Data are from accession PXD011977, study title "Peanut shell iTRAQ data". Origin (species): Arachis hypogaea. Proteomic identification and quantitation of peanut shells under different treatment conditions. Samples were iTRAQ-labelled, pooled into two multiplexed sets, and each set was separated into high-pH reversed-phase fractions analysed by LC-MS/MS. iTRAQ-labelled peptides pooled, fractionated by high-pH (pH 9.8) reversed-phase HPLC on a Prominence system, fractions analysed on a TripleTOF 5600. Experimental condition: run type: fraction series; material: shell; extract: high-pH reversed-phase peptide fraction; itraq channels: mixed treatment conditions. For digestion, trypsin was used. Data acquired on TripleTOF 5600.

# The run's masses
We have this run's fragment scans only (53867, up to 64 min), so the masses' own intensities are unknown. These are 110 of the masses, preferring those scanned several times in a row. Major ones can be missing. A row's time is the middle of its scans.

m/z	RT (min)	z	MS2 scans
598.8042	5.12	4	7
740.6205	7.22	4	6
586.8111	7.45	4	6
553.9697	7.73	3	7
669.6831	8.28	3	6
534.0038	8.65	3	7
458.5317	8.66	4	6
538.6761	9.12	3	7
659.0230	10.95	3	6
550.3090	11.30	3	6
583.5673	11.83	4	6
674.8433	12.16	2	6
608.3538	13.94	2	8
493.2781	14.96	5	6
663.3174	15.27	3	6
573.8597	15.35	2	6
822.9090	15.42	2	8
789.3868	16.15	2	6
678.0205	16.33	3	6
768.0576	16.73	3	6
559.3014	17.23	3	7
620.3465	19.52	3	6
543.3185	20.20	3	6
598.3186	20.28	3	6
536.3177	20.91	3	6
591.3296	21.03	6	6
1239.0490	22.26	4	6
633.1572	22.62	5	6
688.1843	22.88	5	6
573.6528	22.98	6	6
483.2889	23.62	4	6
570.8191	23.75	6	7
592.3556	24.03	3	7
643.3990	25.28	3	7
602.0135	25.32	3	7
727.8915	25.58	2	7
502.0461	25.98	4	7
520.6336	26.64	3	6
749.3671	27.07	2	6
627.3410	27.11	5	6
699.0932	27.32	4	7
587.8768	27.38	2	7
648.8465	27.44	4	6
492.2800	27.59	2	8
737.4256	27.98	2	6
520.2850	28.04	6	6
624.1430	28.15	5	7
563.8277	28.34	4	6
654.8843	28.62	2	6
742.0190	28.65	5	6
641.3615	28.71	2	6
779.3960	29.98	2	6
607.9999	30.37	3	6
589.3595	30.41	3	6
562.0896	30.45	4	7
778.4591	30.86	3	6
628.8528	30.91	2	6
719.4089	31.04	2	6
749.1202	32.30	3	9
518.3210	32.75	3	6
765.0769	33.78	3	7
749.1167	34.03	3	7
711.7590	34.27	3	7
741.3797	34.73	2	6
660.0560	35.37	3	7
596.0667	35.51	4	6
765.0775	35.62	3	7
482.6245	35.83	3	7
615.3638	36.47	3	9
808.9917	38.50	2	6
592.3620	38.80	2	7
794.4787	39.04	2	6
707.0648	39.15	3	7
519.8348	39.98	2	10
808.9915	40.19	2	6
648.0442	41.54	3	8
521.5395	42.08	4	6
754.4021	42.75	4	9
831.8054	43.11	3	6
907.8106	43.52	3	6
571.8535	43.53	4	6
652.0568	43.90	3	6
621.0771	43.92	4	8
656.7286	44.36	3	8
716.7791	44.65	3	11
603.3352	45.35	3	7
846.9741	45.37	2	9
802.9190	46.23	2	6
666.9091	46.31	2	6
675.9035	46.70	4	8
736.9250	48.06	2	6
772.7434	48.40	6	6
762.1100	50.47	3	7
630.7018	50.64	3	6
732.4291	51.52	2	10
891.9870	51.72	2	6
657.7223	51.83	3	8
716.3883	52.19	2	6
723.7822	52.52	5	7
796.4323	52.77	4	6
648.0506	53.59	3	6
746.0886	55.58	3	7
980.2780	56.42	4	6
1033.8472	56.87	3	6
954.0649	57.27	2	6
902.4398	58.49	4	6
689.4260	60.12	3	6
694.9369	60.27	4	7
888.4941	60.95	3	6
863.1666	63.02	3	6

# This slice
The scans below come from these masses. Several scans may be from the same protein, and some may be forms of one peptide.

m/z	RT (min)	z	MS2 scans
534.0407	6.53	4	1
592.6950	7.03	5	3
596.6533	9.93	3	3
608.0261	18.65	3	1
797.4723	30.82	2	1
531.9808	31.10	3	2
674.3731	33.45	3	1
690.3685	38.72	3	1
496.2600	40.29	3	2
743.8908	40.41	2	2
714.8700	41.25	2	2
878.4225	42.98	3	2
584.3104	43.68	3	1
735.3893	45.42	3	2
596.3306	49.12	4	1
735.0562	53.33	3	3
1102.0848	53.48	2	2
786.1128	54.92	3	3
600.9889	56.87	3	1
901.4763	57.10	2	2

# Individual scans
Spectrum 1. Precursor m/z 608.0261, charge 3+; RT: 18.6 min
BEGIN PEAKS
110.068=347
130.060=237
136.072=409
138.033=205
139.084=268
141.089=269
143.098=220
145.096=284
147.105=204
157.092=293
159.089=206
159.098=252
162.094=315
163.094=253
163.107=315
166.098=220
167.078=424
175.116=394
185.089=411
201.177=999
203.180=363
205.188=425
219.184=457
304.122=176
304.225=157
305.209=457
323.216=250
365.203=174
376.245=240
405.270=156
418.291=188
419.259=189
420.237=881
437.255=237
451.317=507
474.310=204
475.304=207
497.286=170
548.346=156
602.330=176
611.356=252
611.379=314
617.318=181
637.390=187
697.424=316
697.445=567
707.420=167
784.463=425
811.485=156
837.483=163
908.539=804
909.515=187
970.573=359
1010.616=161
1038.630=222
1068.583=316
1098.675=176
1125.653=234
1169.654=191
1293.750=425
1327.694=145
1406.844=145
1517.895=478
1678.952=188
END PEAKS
Potential peptides: {"[iTRAQ8plex]-DK[iTRAQ8plex]WSPALQIR": "45%", "another sequence or form": "55%"}
Source protein: UBC core domain-containing protein (Ahy_B03g066326, A0A445A3T0), if the peptide is right
Peak labels: 175.116 [y1] | 420.237 [b1] | 697.445 [y6] | 784.463 [y7] | 1010.616 [a3] | 1038.630 [b3] | 1125.653 [b4] | 1293.750 [b6] | 1406.844 [b7]

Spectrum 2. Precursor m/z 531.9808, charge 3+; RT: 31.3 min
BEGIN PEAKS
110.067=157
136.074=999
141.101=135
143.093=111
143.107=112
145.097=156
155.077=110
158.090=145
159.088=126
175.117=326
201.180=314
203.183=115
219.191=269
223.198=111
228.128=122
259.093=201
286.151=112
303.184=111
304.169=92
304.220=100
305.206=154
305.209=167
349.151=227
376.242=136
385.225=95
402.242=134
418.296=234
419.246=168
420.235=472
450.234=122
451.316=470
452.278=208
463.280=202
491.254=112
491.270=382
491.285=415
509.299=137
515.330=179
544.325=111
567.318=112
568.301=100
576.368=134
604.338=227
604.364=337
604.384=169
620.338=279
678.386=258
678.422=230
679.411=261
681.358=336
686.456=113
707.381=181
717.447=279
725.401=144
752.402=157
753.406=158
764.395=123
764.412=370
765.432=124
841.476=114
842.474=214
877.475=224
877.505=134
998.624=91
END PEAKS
Potential peptides: {"[iTRAQ8plex]-DAIILGYQLQR": "99%"}
Source protein: L-arabinokinase (Ahy_B06g085414, A0A444YUF6)
Peak labels: 136.074 [imm. Y] | 158.090 [y1-NH3] | 175.117 [y1] | 286.151 [y2-NH3] | 305.209 [tag ion] | 349.151 [int(GYQ)] | 420.235 [b1] | 463.280 [a2] | 491.270 [b2] | 544.325 [y4] | 576.368 [a3] | 604.364 [b3] | 707.381 [y5] | 717.447 [b4] | 764.412 [y6] | 877.475 [y7]

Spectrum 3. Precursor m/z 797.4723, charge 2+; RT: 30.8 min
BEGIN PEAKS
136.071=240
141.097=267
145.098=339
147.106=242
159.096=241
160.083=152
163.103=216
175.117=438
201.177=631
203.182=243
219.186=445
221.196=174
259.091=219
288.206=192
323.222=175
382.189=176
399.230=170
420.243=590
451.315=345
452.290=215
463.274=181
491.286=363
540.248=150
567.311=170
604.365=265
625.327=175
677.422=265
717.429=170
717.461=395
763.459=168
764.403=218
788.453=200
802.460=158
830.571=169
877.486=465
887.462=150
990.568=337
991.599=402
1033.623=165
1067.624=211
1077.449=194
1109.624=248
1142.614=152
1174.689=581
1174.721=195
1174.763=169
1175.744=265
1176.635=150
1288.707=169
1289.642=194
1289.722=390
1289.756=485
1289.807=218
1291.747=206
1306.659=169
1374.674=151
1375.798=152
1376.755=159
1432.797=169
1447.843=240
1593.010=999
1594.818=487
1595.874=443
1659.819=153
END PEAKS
Same neutral mass as scan 2, in a different charge state and at about the same time. Shared peaks include that scan's b1, b3, y1, y6 and y7.
Potential peptides: {"[iTRAQ8plex]-DAIILGYQLQR": "99%"}
Source protein: L-arabinokinase (Ahy_B06g085414, A0A444YUF6)
Peak labels: 175.117 [y1] | 399.230 [y3-NH3] | 420.243 [b1] | 463.274 [a2] | 491.286 [b2] | 604.365 [b3] | 764.403 [y6] | 788.453 [precursor-H2O++] | 877.486 [y7] | 990.568 [y8] | 1174.689 [y10] | 1291.747 [b9]

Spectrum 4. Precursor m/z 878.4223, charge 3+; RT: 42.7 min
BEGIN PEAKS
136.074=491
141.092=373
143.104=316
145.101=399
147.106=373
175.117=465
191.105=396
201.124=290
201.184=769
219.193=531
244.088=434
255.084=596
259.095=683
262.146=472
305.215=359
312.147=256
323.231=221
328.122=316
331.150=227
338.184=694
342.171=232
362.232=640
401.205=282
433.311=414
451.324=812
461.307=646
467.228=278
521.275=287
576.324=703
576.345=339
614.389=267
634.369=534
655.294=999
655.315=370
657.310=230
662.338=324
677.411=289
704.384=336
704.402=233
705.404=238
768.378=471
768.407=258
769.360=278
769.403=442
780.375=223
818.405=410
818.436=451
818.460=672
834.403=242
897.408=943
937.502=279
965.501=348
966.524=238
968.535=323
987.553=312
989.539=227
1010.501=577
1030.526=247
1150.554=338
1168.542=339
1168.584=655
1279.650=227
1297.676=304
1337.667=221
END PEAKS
Potential peptides: none found

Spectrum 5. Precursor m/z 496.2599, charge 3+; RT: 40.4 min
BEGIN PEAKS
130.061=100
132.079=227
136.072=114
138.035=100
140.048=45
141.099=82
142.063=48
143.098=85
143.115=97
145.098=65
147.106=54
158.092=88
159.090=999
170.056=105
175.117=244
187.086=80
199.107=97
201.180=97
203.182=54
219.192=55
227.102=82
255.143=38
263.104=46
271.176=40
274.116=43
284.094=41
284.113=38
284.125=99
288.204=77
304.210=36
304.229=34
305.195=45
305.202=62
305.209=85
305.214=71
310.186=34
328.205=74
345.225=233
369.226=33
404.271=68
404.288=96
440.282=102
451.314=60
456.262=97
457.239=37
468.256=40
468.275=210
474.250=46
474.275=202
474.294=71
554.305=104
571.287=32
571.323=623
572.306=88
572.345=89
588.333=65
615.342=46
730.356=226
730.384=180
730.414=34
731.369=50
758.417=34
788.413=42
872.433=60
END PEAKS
Potential peptides: {"[iTRAQ8plex]-YFDWPEGLR": "99%"}
Source protein: fructose-bisphosphatase (Ahy_B03g063337, A0A444ZWW0)
Peak labels: 158.092 [y1-NH3] | 159.090 [imm. W] | 175.117 [y1] | 199.107 [int(PE-CO)] | 227.102 [int(PE)] | 263.104 [int(FD)] | 271.176 [y2-NH3] | 284.125 [int(PEG)] | 288.204 [y2] | 305.214 [tag ion] | 345.225 [y3] | 440.282 [a1] | 456.262 [y4-H2O] | 457.239 [y4-NH3] | 468.275 [b1] | 474.275 [y4] | 571.323 [y5] | 615.342 [b2] | 730.384 [b3] | 872.433 [y7]

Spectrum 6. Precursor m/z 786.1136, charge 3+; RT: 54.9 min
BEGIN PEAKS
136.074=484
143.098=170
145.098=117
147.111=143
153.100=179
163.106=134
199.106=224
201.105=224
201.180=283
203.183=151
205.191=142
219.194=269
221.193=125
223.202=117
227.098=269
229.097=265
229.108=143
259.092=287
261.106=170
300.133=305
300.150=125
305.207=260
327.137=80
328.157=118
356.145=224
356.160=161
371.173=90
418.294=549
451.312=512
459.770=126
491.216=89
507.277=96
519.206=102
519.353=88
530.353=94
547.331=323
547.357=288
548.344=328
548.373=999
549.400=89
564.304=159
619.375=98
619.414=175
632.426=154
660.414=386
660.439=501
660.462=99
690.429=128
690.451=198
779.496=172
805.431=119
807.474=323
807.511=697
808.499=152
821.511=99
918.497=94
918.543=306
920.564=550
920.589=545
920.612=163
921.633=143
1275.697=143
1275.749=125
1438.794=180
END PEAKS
Potential peptides: {"[iTRAQ8plex]-LELFLPEEYPMAAPK[iTRAQ8plex]": "99%"}
Source protein: UBC core domain-containing protein (Ahy_B03g066326, A0A445A3T0)
Peak labels: 136.074 [imm. Y] | 356.145 [int(PEE)] | 371.173 [int(PMAA)] | 418.294 [b1] | 451.312 [y1] | 459.770 [y6++] | 519.206 [int(PEEY)] | 519.353 [a2] | 530.353 [y2-H2O] | 547.331 [b2] | 548.373 [y2] | 619.414 [y3] | 632.426 [a3] | 660.414 [b3] | 690.451 [y4] | 779.496 [a4] | 807.474 [b4] | 918.543 [y6] | 920.564 [b5] | 1275.697 [b8] | 1438.794 [b9]

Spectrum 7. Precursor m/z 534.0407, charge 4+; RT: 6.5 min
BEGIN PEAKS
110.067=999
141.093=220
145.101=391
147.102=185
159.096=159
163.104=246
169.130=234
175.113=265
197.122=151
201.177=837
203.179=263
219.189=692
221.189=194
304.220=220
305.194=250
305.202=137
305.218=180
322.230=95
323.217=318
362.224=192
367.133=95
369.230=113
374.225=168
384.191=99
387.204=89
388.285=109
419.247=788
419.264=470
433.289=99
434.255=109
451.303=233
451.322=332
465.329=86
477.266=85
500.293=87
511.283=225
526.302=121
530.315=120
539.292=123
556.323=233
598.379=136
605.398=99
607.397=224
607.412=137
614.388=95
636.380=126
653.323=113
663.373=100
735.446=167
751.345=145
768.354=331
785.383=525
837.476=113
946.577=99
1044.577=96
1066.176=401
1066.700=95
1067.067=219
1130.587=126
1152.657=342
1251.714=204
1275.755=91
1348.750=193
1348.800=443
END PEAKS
Potential peptides: {"[iTRAQ8plex]-NHNDPVTTIDDK[iTRAQ8plex]R": "99%"}
Source protein: L-arabinokinase (Ahy_B06g085414, A0A444YUF6)
Peak labels: 367.133 [int(HND)] | 384.191 [b4-H2O++] | 419.247 [b1] | 526.302 [y6++] | 539.292 [b2-NH3] | 556.323 [b2] | 607.412 [y2] | 653.323 [b3-NH3] | 768.354 [b4-NH3] | 785.383 [b4] | 837.476 [y4] | 1067.067 [precursor++] | 1152.657 [y7] | 1251.714 [y8] | 1348.750 [y9]

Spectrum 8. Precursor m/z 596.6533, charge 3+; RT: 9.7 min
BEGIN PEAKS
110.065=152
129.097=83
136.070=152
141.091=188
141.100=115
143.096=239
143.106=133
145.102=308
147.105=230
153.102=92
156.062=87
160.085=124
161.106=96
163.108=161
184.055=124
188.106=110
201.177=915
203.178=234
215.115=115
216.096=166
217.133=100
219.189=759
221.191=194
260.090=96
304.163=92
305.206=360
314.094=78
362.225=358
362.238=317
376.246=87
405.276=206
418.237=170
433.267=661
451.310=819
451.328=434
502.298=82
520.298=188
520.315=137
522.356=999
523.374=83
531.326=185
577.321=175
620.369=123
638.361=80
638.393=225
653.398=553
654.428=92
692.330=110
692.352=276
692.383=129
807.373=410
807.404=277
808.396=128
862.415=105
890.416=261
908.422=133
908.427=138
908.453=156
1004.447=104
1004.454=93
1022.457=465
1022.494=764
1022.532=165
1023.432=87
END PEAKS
Potential peptides: {"[iTRAQ8plex]-GASGDDTNLMAK[iTRAQ8plex]": "99%"}
Source protein: Uncharacterized protein (Ahy_A01g004696, A0A445EWU9)
Peak labels: 216.096 [int(ASG)] | 362.238 [b1] | 405.276 [a2] | 433.267 [b2] | 451.310 [y1] | 502.298 [b3-H2O] | 520.298 [b3] | 522.356 [y2] | 577.321 [b4] | 653.398 [y3] | 692.352 [b5] | 807.373 [b6] | 890.416 [b7-H2O] | 908.427 [b7] | 1004.454 [b8-H2O] | 1022.457 [b8]

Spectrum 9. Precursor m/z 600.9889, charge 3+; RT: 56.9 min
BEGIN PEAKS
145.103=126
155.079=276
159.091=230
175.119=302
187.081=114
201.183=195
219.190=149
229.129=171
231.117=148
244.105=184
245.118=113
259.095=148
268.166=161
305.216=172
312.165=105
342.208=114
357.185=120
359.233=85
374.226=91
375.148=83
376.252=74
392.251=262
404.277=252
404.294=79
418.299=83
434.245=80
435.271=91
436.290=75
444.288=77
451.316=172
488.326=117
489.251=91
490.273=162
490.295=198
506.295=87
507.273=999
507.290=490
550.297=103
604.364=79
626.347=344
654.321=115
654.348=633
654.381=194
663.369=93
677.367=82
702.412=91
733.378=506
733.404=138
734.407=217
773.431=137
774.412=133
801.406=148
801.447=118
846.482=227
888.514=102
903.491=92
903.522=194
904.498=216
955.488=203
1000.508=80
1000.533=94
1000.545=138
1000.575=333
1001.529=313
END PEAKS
Potential peptides: {"[iTRAQ8plex]-SDFFPGLGWMLAR": "99%"}
Source protein: Alpha-1,3-mannosyl-glycoprotein 2-beta-N-acetylglucosaminyltransferase (Ahy_A01g004703, A0A445EWX8)
Peak labels: 159.091 [imm. W] | 175.119 [y1] | 229.129 [y2-NH3] | 268.166 [int(PGL)] | 305.216 [tag ion] | 342.208 [y3-NH3] | 359.233 [y3] | 375.148 [int(GWM)] | 392.251 [b1] | 490.273 [y4] | 507.273 [b2] | 626.347 [a3] | 654.348 [b3] | 733.378 [y6] | 801.406 [b4] | 846.482 [y7] | 903.491 [y8] | 955.488 [b6] | 1000.545 [y9]

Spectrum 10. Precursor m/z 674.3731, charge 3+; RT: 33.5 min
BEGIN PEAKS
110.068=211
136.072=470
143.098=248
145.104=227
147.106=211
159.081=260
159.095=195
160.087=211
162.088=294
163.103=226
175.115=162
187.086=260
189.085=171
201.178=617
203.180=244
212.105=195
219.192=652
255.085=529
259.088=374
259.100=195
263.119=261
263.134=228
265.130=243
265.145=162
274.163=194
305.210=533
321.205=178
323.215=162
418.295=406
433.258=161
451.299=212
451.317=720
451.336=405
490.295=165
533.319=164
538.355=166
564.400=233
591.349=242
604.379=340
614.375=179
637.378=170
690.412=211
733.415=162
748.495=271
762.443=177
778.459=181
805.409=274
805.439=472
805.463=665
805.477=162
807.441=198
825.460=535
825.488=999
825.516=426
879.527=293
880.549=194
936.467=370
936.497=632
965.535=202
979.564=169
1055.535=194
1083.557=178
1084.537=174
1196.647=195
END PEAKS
Potential peptides: {"[iTRAQ8plex]-GATGVDMFLPNYK[iTRAQ8plex]": "98%"}
Source protein: non-specific serine/threonine protein kinase (Ahy_B04g073221, A0A444ZPV8)
Peak labels: 451.317 [y1] | 591.349 [b4] | 614.375 [y2] | 690.412 [b5] | 805.439 [b6] | 825.488 [y4] | 936.467 [b7] | 1083.557 [b8] | 1196.647 [b9]

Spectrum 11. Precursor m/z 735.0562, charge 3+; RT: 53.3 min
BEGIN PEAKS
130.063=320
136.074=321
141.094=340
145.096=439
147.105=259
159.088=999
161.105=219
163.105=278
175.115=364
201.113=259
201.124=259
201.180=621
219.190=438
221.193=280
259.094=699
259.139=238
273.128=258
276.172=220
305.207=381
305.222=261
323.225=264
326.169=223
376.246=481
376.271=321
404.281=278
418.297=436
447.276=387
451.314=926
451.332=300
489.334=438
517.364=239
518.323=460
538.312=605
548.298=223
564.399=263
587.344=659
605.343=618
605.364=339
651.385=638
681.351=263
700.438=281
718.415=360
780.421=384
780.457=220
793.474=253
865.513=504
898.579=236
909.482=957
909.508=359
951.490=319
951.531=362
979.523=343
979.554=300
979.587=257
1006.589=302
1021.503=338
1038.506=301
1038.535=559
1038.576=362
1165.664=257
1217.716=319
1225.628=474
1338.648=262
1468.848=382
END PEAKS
Potential peptides: {"[iTRAQ8plex]-AAASLFNWEEEIYVTR": "99%"}
Source protein: L-arabinokinase (Ahy_B06g085414, A0A444YUF6)
Peak labels: 136.074 [imm. Y] | 259.139 [y2-NH3] | 276.172 [y2] | 376.246 [b1] | 518.323 [b3] | 587.344 [b4-H2O] | 605.364 [b4] | 651.385 [y5] | 700.438 [b5-H2O] | 780.421 [y6] | 865.513 [b6] | 909.482 [y7] | 979.554 [b7] | 1021.503 [y8-NH3] | 1038.506 [y8] | 1338.648 [y10]

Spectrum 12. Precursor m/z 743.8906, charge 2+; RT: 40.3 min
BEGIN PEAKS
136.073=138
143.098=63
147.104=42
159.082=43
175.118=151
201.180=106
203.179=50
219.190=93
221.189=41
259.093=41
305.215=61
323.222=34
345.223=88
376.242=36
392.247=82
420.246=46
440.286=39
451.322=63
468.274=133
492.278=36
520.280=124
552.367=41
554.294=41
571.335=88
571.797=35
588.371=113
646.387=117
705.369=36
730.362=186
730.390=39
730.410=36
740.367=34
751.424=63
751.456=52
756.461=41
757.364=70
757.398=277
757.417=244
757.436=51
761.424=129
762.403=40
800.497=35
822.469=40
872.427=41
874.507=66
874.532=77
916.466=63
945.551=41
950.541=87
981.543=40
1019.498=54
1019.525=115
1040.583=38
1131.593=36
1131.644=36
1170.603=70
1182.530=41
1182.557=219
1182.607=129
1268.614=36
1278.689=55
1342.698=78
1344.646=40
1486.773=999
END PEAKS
Same neutral mass as scan 5, in a different charge state and at about the same time. Recurring here: scan 5's b1, y1, y3 and y7.
Potential peptides: {"[iTRAQ8plex]-YFDWPEGLR": "99%"}
Source protein: fructose-bisphosphatase (Ahy_B03g063337, A0A444ZWW0)
Peak labels: 136.073 [imm. Y] | 175.118 [y1] | 345.223 [y3] | 440.286 [a1] | 468.274 [b1] | 554.294 [y5-NH3] | 730.362 [b3] | 740.367 [y6-NH3] | 757.398 [y6] | 872.427 [y7] | 1019.498 [y8]

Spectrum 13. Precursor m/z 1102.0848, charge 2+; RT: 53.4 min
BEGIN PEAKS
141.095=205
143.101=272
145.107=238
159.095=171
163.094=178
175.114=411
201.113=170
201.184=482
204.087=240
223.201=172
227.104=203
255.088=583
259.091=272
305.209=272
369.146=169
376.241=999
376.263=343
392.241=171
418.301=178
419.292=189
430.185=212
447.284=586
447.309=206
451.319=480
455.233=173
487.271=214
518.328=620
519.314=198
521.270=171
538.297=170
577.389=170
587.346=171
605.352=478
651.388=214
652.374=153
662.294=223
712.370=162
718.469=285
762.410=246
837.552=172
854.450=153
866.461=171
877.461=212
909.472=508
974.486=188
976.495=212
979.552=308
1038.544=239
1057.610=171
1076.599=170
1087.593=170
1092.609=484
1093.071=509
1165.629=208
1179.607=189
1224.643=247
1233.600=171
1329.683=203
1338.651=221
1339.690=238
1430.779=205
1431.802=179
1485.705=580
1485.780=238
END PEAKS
Same neutral mass as scan 11, at another charge and at about the same time. Shared peaks include that scan's b3, b4, b7, y5, y7 and y10.
Potential peptides: {"[iTRAQ8plex]-AAASLFNWEEEIYVTR": "99%"}
Source protein: L-arabinokinase (Ahy_B06g085414, A0A444YUF6)
Peak labels: 419.292 [a2] | 447.284 [b2] | 518.328 [b3] | 521.270 [y4-NH3] | 538.297 [y4] | 587.346 [b4-H2O] | 605.352 [b4] | 651.388 [y5] | 762.410 [y6-H2O] | 909.472 [y7] | 979.552 [b7] | 1093.071 [precursor-H2O++] | 1165.629 [b8] | 1338.651 [y10] | 1485.705 [y11]

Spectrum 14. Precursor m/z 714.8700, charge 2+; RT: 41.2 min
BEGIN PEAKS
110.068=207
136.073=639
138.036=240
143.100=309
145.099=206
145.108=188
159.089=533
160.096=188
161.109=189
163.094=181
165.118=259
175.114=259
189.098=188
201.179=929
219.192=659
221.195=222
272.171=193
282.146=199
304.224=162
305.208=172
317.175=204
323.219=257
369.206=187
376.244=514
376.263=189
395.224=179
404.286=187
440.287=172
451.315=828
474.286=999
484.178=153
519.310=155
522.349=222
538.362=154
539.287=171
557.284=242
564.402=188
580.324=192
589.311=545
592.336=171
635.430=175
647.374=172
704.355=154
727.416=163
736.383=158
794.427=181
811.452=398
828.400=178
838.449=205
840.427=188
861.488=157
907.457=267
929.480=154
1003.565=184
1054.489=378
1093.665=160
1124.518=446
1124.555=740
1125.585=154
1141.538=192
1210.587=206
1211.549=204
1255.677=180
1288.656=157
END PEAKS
Potential peptides: {"[iTRAQ8plex]-AYWDDWLR": "95%"}
Source protein: Alpha-1,3-mannosyl-glycoprotein 2-beta-N-acetylglucosaminyltransferase (Ahy_A01g004703, A0A445EWX8)
Peak labels: 136.073 [imm. Y] | 159.089 [imm. W] | 474.286 [y3] | 589.311 [y4] | 704.355 [y5] | 840.427 [b4] | 1141.538 [b6]

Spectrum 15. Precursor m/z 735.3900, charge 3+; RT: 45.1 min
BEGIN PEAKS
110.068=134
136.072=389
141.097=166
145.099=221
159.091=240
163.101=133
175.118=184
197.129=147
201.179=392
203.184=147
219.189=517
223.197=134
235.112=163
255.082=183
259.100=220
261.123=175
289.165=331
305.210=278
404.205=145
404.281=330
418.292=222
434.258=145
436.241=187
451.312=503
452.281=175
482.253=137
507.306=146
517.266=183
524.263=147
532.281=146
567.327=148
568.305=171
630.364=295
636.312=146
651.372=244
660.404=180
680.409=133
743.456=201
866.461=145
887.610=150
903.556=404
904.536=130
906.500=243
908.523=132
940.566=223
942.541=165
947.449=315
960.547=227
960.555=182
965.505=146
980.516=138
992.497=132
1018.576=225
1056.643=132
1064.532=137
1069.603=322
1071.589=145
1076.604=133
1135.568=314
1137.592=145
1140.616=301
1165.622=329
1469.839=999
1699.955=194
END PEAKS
Potential peptides: {"[iTRAQ8plex]-MQNEGTVAYYLLLDNR": "99%"}
Source protein: non-specific serine/threonine protein kinase (Ahy_B04g073221, A0A444ZPV8)
Peak labels: 175.118 [y1] | 289.165 [y2] | 305.210 [tag ion] | 517.266 [y4] | 630.364 [y5] | 743.456 [y6] | 906.500 [y7] | 947.449 [b6-H2O] | 1064.532 [b7] | 1135.568 [b8] | 1140.616 [y9]

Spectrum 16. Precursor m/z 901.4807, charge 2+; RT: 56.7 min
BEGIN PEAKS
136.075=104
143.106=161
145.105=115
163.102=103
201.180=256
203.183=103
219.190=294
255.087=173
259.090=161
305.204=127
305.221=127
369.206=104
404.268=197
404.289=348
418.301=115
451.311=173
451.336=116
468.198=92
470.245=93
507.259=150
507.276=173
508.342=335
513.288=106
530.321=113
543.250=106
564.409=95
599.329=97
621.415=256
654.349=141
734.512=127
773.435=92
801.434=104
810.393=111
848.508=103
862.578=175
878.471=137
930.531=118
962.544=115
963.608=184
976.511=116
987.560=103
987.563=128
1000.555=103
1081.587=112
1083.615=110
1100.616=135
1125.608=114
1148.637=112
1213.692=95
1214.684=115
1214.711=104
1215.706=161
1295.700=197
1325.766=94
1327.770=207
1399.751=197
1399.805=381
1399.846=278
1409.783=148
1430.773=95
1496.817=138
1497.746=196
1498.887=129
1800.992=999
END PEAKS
Potential peptides: {"[iTRAQ8plex]-SDFFPGLGWMLAR picked at isotope +1": "45%", "another sequence or form": "55%"}
Source protein: Alpha-1,3-mannosyl-glycoprotein 2-beta-N-acetylglucosaminyltransferase (Ahy_A01g004703, A0A445EWX8), if the peptide is right
Peak labels: 507.276 [b2] | 654.349 [b3] | 1000.555 [y9] | 1125.608 [b8]

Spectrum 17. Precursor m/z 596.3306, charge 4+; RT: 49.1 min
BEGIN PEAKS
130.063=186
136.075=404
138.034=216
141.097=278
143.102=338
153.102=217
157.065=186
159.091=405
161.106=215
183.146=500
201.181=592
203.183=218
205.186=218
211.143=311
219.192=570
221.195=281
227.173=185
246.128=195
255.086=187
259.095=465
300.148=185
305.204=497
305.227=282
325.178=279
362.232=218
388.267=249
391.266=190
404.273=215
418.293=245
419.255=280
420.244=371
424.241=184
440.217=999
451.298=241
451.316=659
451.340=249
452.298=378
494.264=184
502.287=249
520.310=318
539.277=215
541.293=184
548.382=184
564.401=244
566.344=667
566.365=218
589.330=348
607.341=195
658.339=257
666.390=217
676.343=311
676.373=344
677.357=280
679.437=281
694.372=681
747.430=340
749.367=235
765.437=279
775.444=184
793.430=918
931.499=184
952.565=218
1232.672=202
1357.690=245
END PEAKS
Potential peptides: {"[iTRAQ8plex]-GGTSSVPINDVVSWLDK[iTRAQ8plex]": "99%"}
Source protein: Glycosyltransferase (Ahy_A10g047929, A0A445B3T1)
Peak labels: 159.091 [imm. W] | 362.232 [b1] | 391.266 [a2] | 419.255 [b2] | 440.217 [int(PIND)] | 451.316 [y1] | 502.287 [b3-H2O] | 520.310 [b3] | 566.344 [y2] | 589.330 [b4-H2O] | 607.341 [b4] | 676.343 [b5-H2O] | 679.437 [y3] | 694.372 [b5] | 765.437 [a6] | 793.430 [b6]

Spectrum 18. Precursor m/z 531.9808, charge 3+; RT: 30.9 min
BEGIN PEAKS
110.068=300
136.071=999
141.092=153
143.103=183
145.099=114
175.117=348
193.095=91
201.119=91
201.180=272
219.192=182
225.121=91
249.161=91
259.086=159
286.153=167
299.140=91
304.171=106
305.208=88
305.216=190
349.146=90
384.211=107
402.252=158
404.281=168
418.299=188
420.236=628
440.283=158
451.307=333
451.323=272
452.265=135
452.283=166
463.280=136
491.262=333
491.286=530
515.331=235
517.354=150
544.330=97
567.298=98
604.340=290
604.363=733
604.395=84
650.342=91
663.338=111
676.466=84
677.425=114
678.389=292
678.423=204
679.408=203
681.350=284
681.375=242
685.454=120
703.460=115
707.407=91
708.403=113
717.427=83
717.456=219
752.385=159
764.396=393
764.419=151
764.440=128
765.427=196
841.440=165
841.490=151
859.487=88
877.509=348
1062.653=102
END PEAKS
The same precursor as scan 2 and at about the same time. The peaks in common include scan 2's b1, b3, b4, y1, y4 and y6.
Potential peptides: {"[iTRAQ8plex]-DAIILGYQLQR": "99%"}
Source protein: L-arabinokinase (Ahy_B06g085414, A0A444YUF6)
Peak labels: 175.117 [y1] | 286.153 [y2-NH3] | 305.216 [tag ion] | 420.236 [b1] | 463.280 [a2] | 491.286 [b2] | 544.330 [y4] | 604.363 [b3] | 717.456 [b4] | 764.396 [y6]

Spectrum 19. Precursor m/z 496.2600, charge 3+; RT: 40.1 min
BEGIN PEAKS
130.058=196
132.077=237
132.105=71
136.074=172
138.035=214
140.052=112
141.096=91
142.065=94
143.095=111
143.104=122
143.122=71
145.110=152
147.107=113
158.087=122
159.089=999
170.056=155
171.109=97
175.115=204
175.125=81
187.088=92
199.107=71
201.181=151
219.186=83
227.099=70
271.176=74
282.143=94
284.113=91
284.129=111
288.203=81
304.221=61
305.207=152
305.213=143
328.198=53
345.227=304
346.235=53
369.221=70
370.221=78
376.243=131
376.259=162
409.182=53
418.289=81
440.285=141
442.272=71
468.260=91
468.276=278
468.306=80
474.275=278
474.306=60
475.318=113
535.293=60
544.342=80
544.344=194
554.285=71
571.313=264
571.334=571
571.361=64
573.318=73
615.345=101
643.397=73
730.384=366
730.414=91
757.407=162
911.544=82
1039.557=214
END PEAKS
Same precursor as scan 5 and at about the same time. Recurring here: scan 5's b1, b2, b3, y2, y3, y4 and y5.
Potential peptides: {"[iTRAQ8plex]-YFDWPEGLR": "99%"}
Source protein: fructose-bisphosphatase (Ahy_B03g063337, A0A444ZWW0)
Peak labels: 136.074 [imm. Y] | 159.089 [imm. W] | 271.176 [y2-NH3] | 288.203 [y2] | 305.213 [tag ion] | 328.198 [y3-NH3] | 345.227 [y3] | 440.285 [a1] | 468.276 [b1] | 474.275 [y4] | 554.285 [y5-NH3] | 571.313 [y5] | 615.345 [b2] | 730.384 [b3] | 757.407 [y6]

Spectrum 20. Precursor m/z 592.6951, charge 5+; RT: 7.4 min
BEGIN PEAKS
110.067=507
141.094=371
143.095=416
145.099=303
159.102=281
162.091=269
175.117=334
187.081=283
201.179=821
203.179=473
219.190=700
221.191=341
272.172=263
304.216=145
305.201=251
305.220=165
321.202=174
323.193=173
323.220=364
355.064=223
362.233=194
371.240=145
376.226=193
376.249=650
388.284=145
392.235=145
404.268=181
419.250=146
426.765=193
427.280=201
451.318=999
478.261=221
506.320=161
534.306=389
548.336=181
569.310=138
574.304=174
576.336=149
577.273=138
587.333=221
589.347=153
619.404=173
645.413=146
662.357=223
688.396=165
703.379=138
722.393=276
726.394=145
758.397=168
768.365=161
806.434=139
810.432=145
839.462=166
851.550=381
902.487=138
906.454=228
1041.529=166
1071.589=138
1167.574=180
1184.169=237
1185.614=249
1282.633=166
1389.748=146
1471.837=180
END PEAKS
Potential peptides: unassigned

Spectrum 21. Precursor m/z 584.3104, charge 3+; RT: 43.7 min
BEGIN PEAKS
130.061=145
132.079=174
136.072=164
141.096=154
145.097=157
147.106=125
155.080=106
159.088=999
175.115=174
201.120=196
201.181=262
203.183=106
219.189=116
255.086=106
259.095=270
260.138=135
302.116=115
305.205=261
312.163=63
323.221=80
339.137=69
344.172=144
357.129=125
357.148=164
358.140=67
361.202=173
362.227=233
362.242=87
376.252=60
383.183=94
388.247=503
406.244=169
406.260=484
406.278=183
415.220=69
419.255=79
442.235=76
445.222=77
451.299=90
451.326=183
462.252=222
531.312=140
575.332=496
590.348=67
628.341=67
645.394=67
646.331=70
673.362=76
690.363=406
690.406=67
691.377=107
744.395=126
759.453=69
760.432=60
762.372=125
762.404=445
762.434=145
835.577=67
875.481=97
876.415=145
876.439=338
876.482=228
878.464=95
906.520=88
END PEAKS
Potential peptides: {"[iTRAQ8plex]-TPGSDIWDLTWR": "99%"}
Source protein: FAD-dependent oxidoreductase domain-containing protein 1 (Ahy_A07g035284, A0A445CDS4)
Peak labels: 344.172 [y2-NH3] | 361.202 [y2] | 406.260 [b1] | 445.222 [y3-NH3] | 462.252 [y3] | 575.332 [y4] | 690.363 [y5] | 744.395 [b5-H2O] | 762.404 [b5] | 875.481 [b6] | 876.439 [y6]

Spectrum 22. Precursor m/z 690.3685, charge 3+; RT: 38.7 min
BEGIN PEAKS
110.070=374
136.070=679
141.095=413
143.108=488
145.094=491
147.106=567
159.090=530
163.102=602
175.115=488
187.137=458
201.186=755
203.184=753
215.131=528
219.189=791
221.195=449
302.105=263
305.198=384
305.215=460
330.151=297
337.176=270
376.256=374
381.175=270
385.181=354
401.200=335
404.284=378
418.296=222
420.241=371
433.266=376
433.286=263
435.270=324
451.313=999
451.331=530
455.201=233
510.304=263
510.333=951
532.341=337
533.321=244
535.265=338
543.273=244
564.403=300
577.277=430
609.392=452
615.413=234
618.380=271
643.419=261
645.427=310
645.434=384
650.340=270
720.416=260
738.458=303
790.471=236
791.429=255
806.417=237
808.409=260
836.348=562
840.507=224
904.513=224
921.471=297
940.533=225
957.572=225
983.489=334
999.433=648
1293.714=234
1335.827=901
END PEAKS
Potential peptides: {"[iTRAQ8plex]-AGPILSNIYGSDWESR": "75%", "another sequence or form": "25%"}
Source protein: Retinoblastoma-related protein (Ahy_B06g085658, A0A444YVB5), if the peptide is right
Peak labels: 159.090 [imm. W] | 305.215 [tag ion] | 376.256 [b1] | 433.266 [b2] | 577.277 [y4] | 615.413 [a4] | 643.419 [b4] | 836.348 [y7] | 940.533 [b7-NH3] | 957.572 [b7] | 999.433 [y8]

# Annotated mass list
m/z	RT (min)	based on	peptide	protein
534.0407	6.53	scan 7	[iTRAQ8plex]-NHNDPVTTIDDK[iTRAQ8plex]R	L-arabinokinase (A0A444YUF6)
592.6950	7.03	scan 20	unlabelled	-
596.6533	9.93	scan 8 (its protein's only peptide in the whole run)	[iTRAQ8plex]-GASGDDTNLMAK[iTRAQ8plex]	Uncharacterized protein (A0A445EWU9) (rests on one peptide)
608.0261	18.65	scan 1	[iTRAQ8plex]-DK[iTRAQ8plex]WSPALQIR (only a guess)	UBC core domain-containing protein (A0A445A3T0), if the peptide is right
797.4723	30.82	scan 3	[iTRAQ8plex]-DAIILGYQLQR	L-arabinokinase (A0A444YUF6)
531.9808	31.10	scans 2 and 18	[iTRAQ8plex]-DAIILGYQLQR	L-arabinokinase (A0A444YUF6)
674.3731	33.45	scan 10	[iTRAQ8plex]-GATGVDMFLPNYK[iTRAQ8plex]	non-specific serine/threonine protein kinase (A0A444ZPV8)
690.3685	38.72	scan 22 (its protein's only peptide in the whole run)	[iTRAQ8plex]-AGPILSNIYGSDWESR (uncertain)	Retinoblastoma-related protein (A0A444YVB5), if the peptide is right (rests on one peptide)
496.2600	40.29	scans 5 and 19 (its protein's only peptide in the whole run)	[iTRAQ8plex]-YFDWPEGLR	fructose-bisphosphatase (A0A444ZWW0) (rests on one peptide)
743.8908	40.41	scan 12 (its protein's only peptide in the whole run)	[iTRAQ8plex]-YFDWPEGLR	fructose-bisphosphatase (A0A444ZWW0) (rests on one peptide)
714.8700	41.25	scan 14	[iTRAQ8plex]-AYWDDWLR	Alpha-1,3-mannosyl-glycoprotein 2-beta-N-acetylglucosaminyltransferase (A0A445EWX8)
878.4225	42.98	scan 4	unlabelled	-
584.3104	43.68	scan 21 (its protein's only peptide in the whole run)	[iTRAQ8plex]-TPGSDIWDLTWR	FAD-dependent oxidoreductase domain-containing protein 1 (A0A445CDS4) (rests on one peptide)
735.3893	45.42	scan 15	[iTRAQ8plex]-MQNEGTVAYYLLLDNR	non-specific serine/threonine protein kinase (A0A444ZPV8)
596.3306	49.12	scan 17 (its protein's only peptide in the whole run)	[iTRAQ8plex]-GGTSSVPINDVVSWLDK[iTRAQ8plex]	Glycosyltransferase (A0A445B3T1) (rests on one peptide)
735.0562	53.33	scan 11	[iTRAQ8plex]-AAASLFNWEEEIYVTR	L-arabinokinase (A0A444YUF6)
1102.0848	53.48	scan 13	[iTRAQ8plex]-AAASLFNWEEEIYVTR	L-arabinokinase (A0A444YUF6)
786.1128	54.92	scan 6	[iTRAQ8plex]-LELFLPEEYPMAAPK[iTRAQ8plex]	UBC core domain-containing protein (A0A445A3T0)
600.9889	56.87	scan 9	[iTRAQ8plex]-SDFFPGLGWMLAR	Alpha-1,3-mannosyl-glycoprotein 2-beta-N-acetylglucosaminyltransferase (A0A445EWX8)
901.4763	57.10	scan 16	[iTRAQ8plex]-SDFFPGLGWMLAR picked at isotope +1 (only a guess)	Alpha-1,3-mannosyl-glycoprotein 2-beta-N-acetylglucosaminyltransferase (A0A445EWX8), if the peptide is right

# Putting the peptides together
- Scans 2, 3, 7, 11, 13 and 18: 3 peptides of L-arabinokinase (Ahy_B06g085414, A0A444YUF6). These scans cover residues 407-417, 493-508 and 833-845 of its 1009 residues.
- Scans 9 and 14: 2 peptides of Alpha-1,3-mannosyl-glycoprotein 2-beta-N-acetylglucosaminyltransferase (Ahy_A01g004703, A0A445EWX8). These scans cover residues 259-271 and 284-291 of its 446 residues. Scan 16 may belong here too.
- Scans 10 and 15: 2 peptides of non-specific serine/threonine protein kinase (Ahy_B04g073221, A0A444ZPV8). These scans cover residues 441-453 and 735-750 of its 925 residues.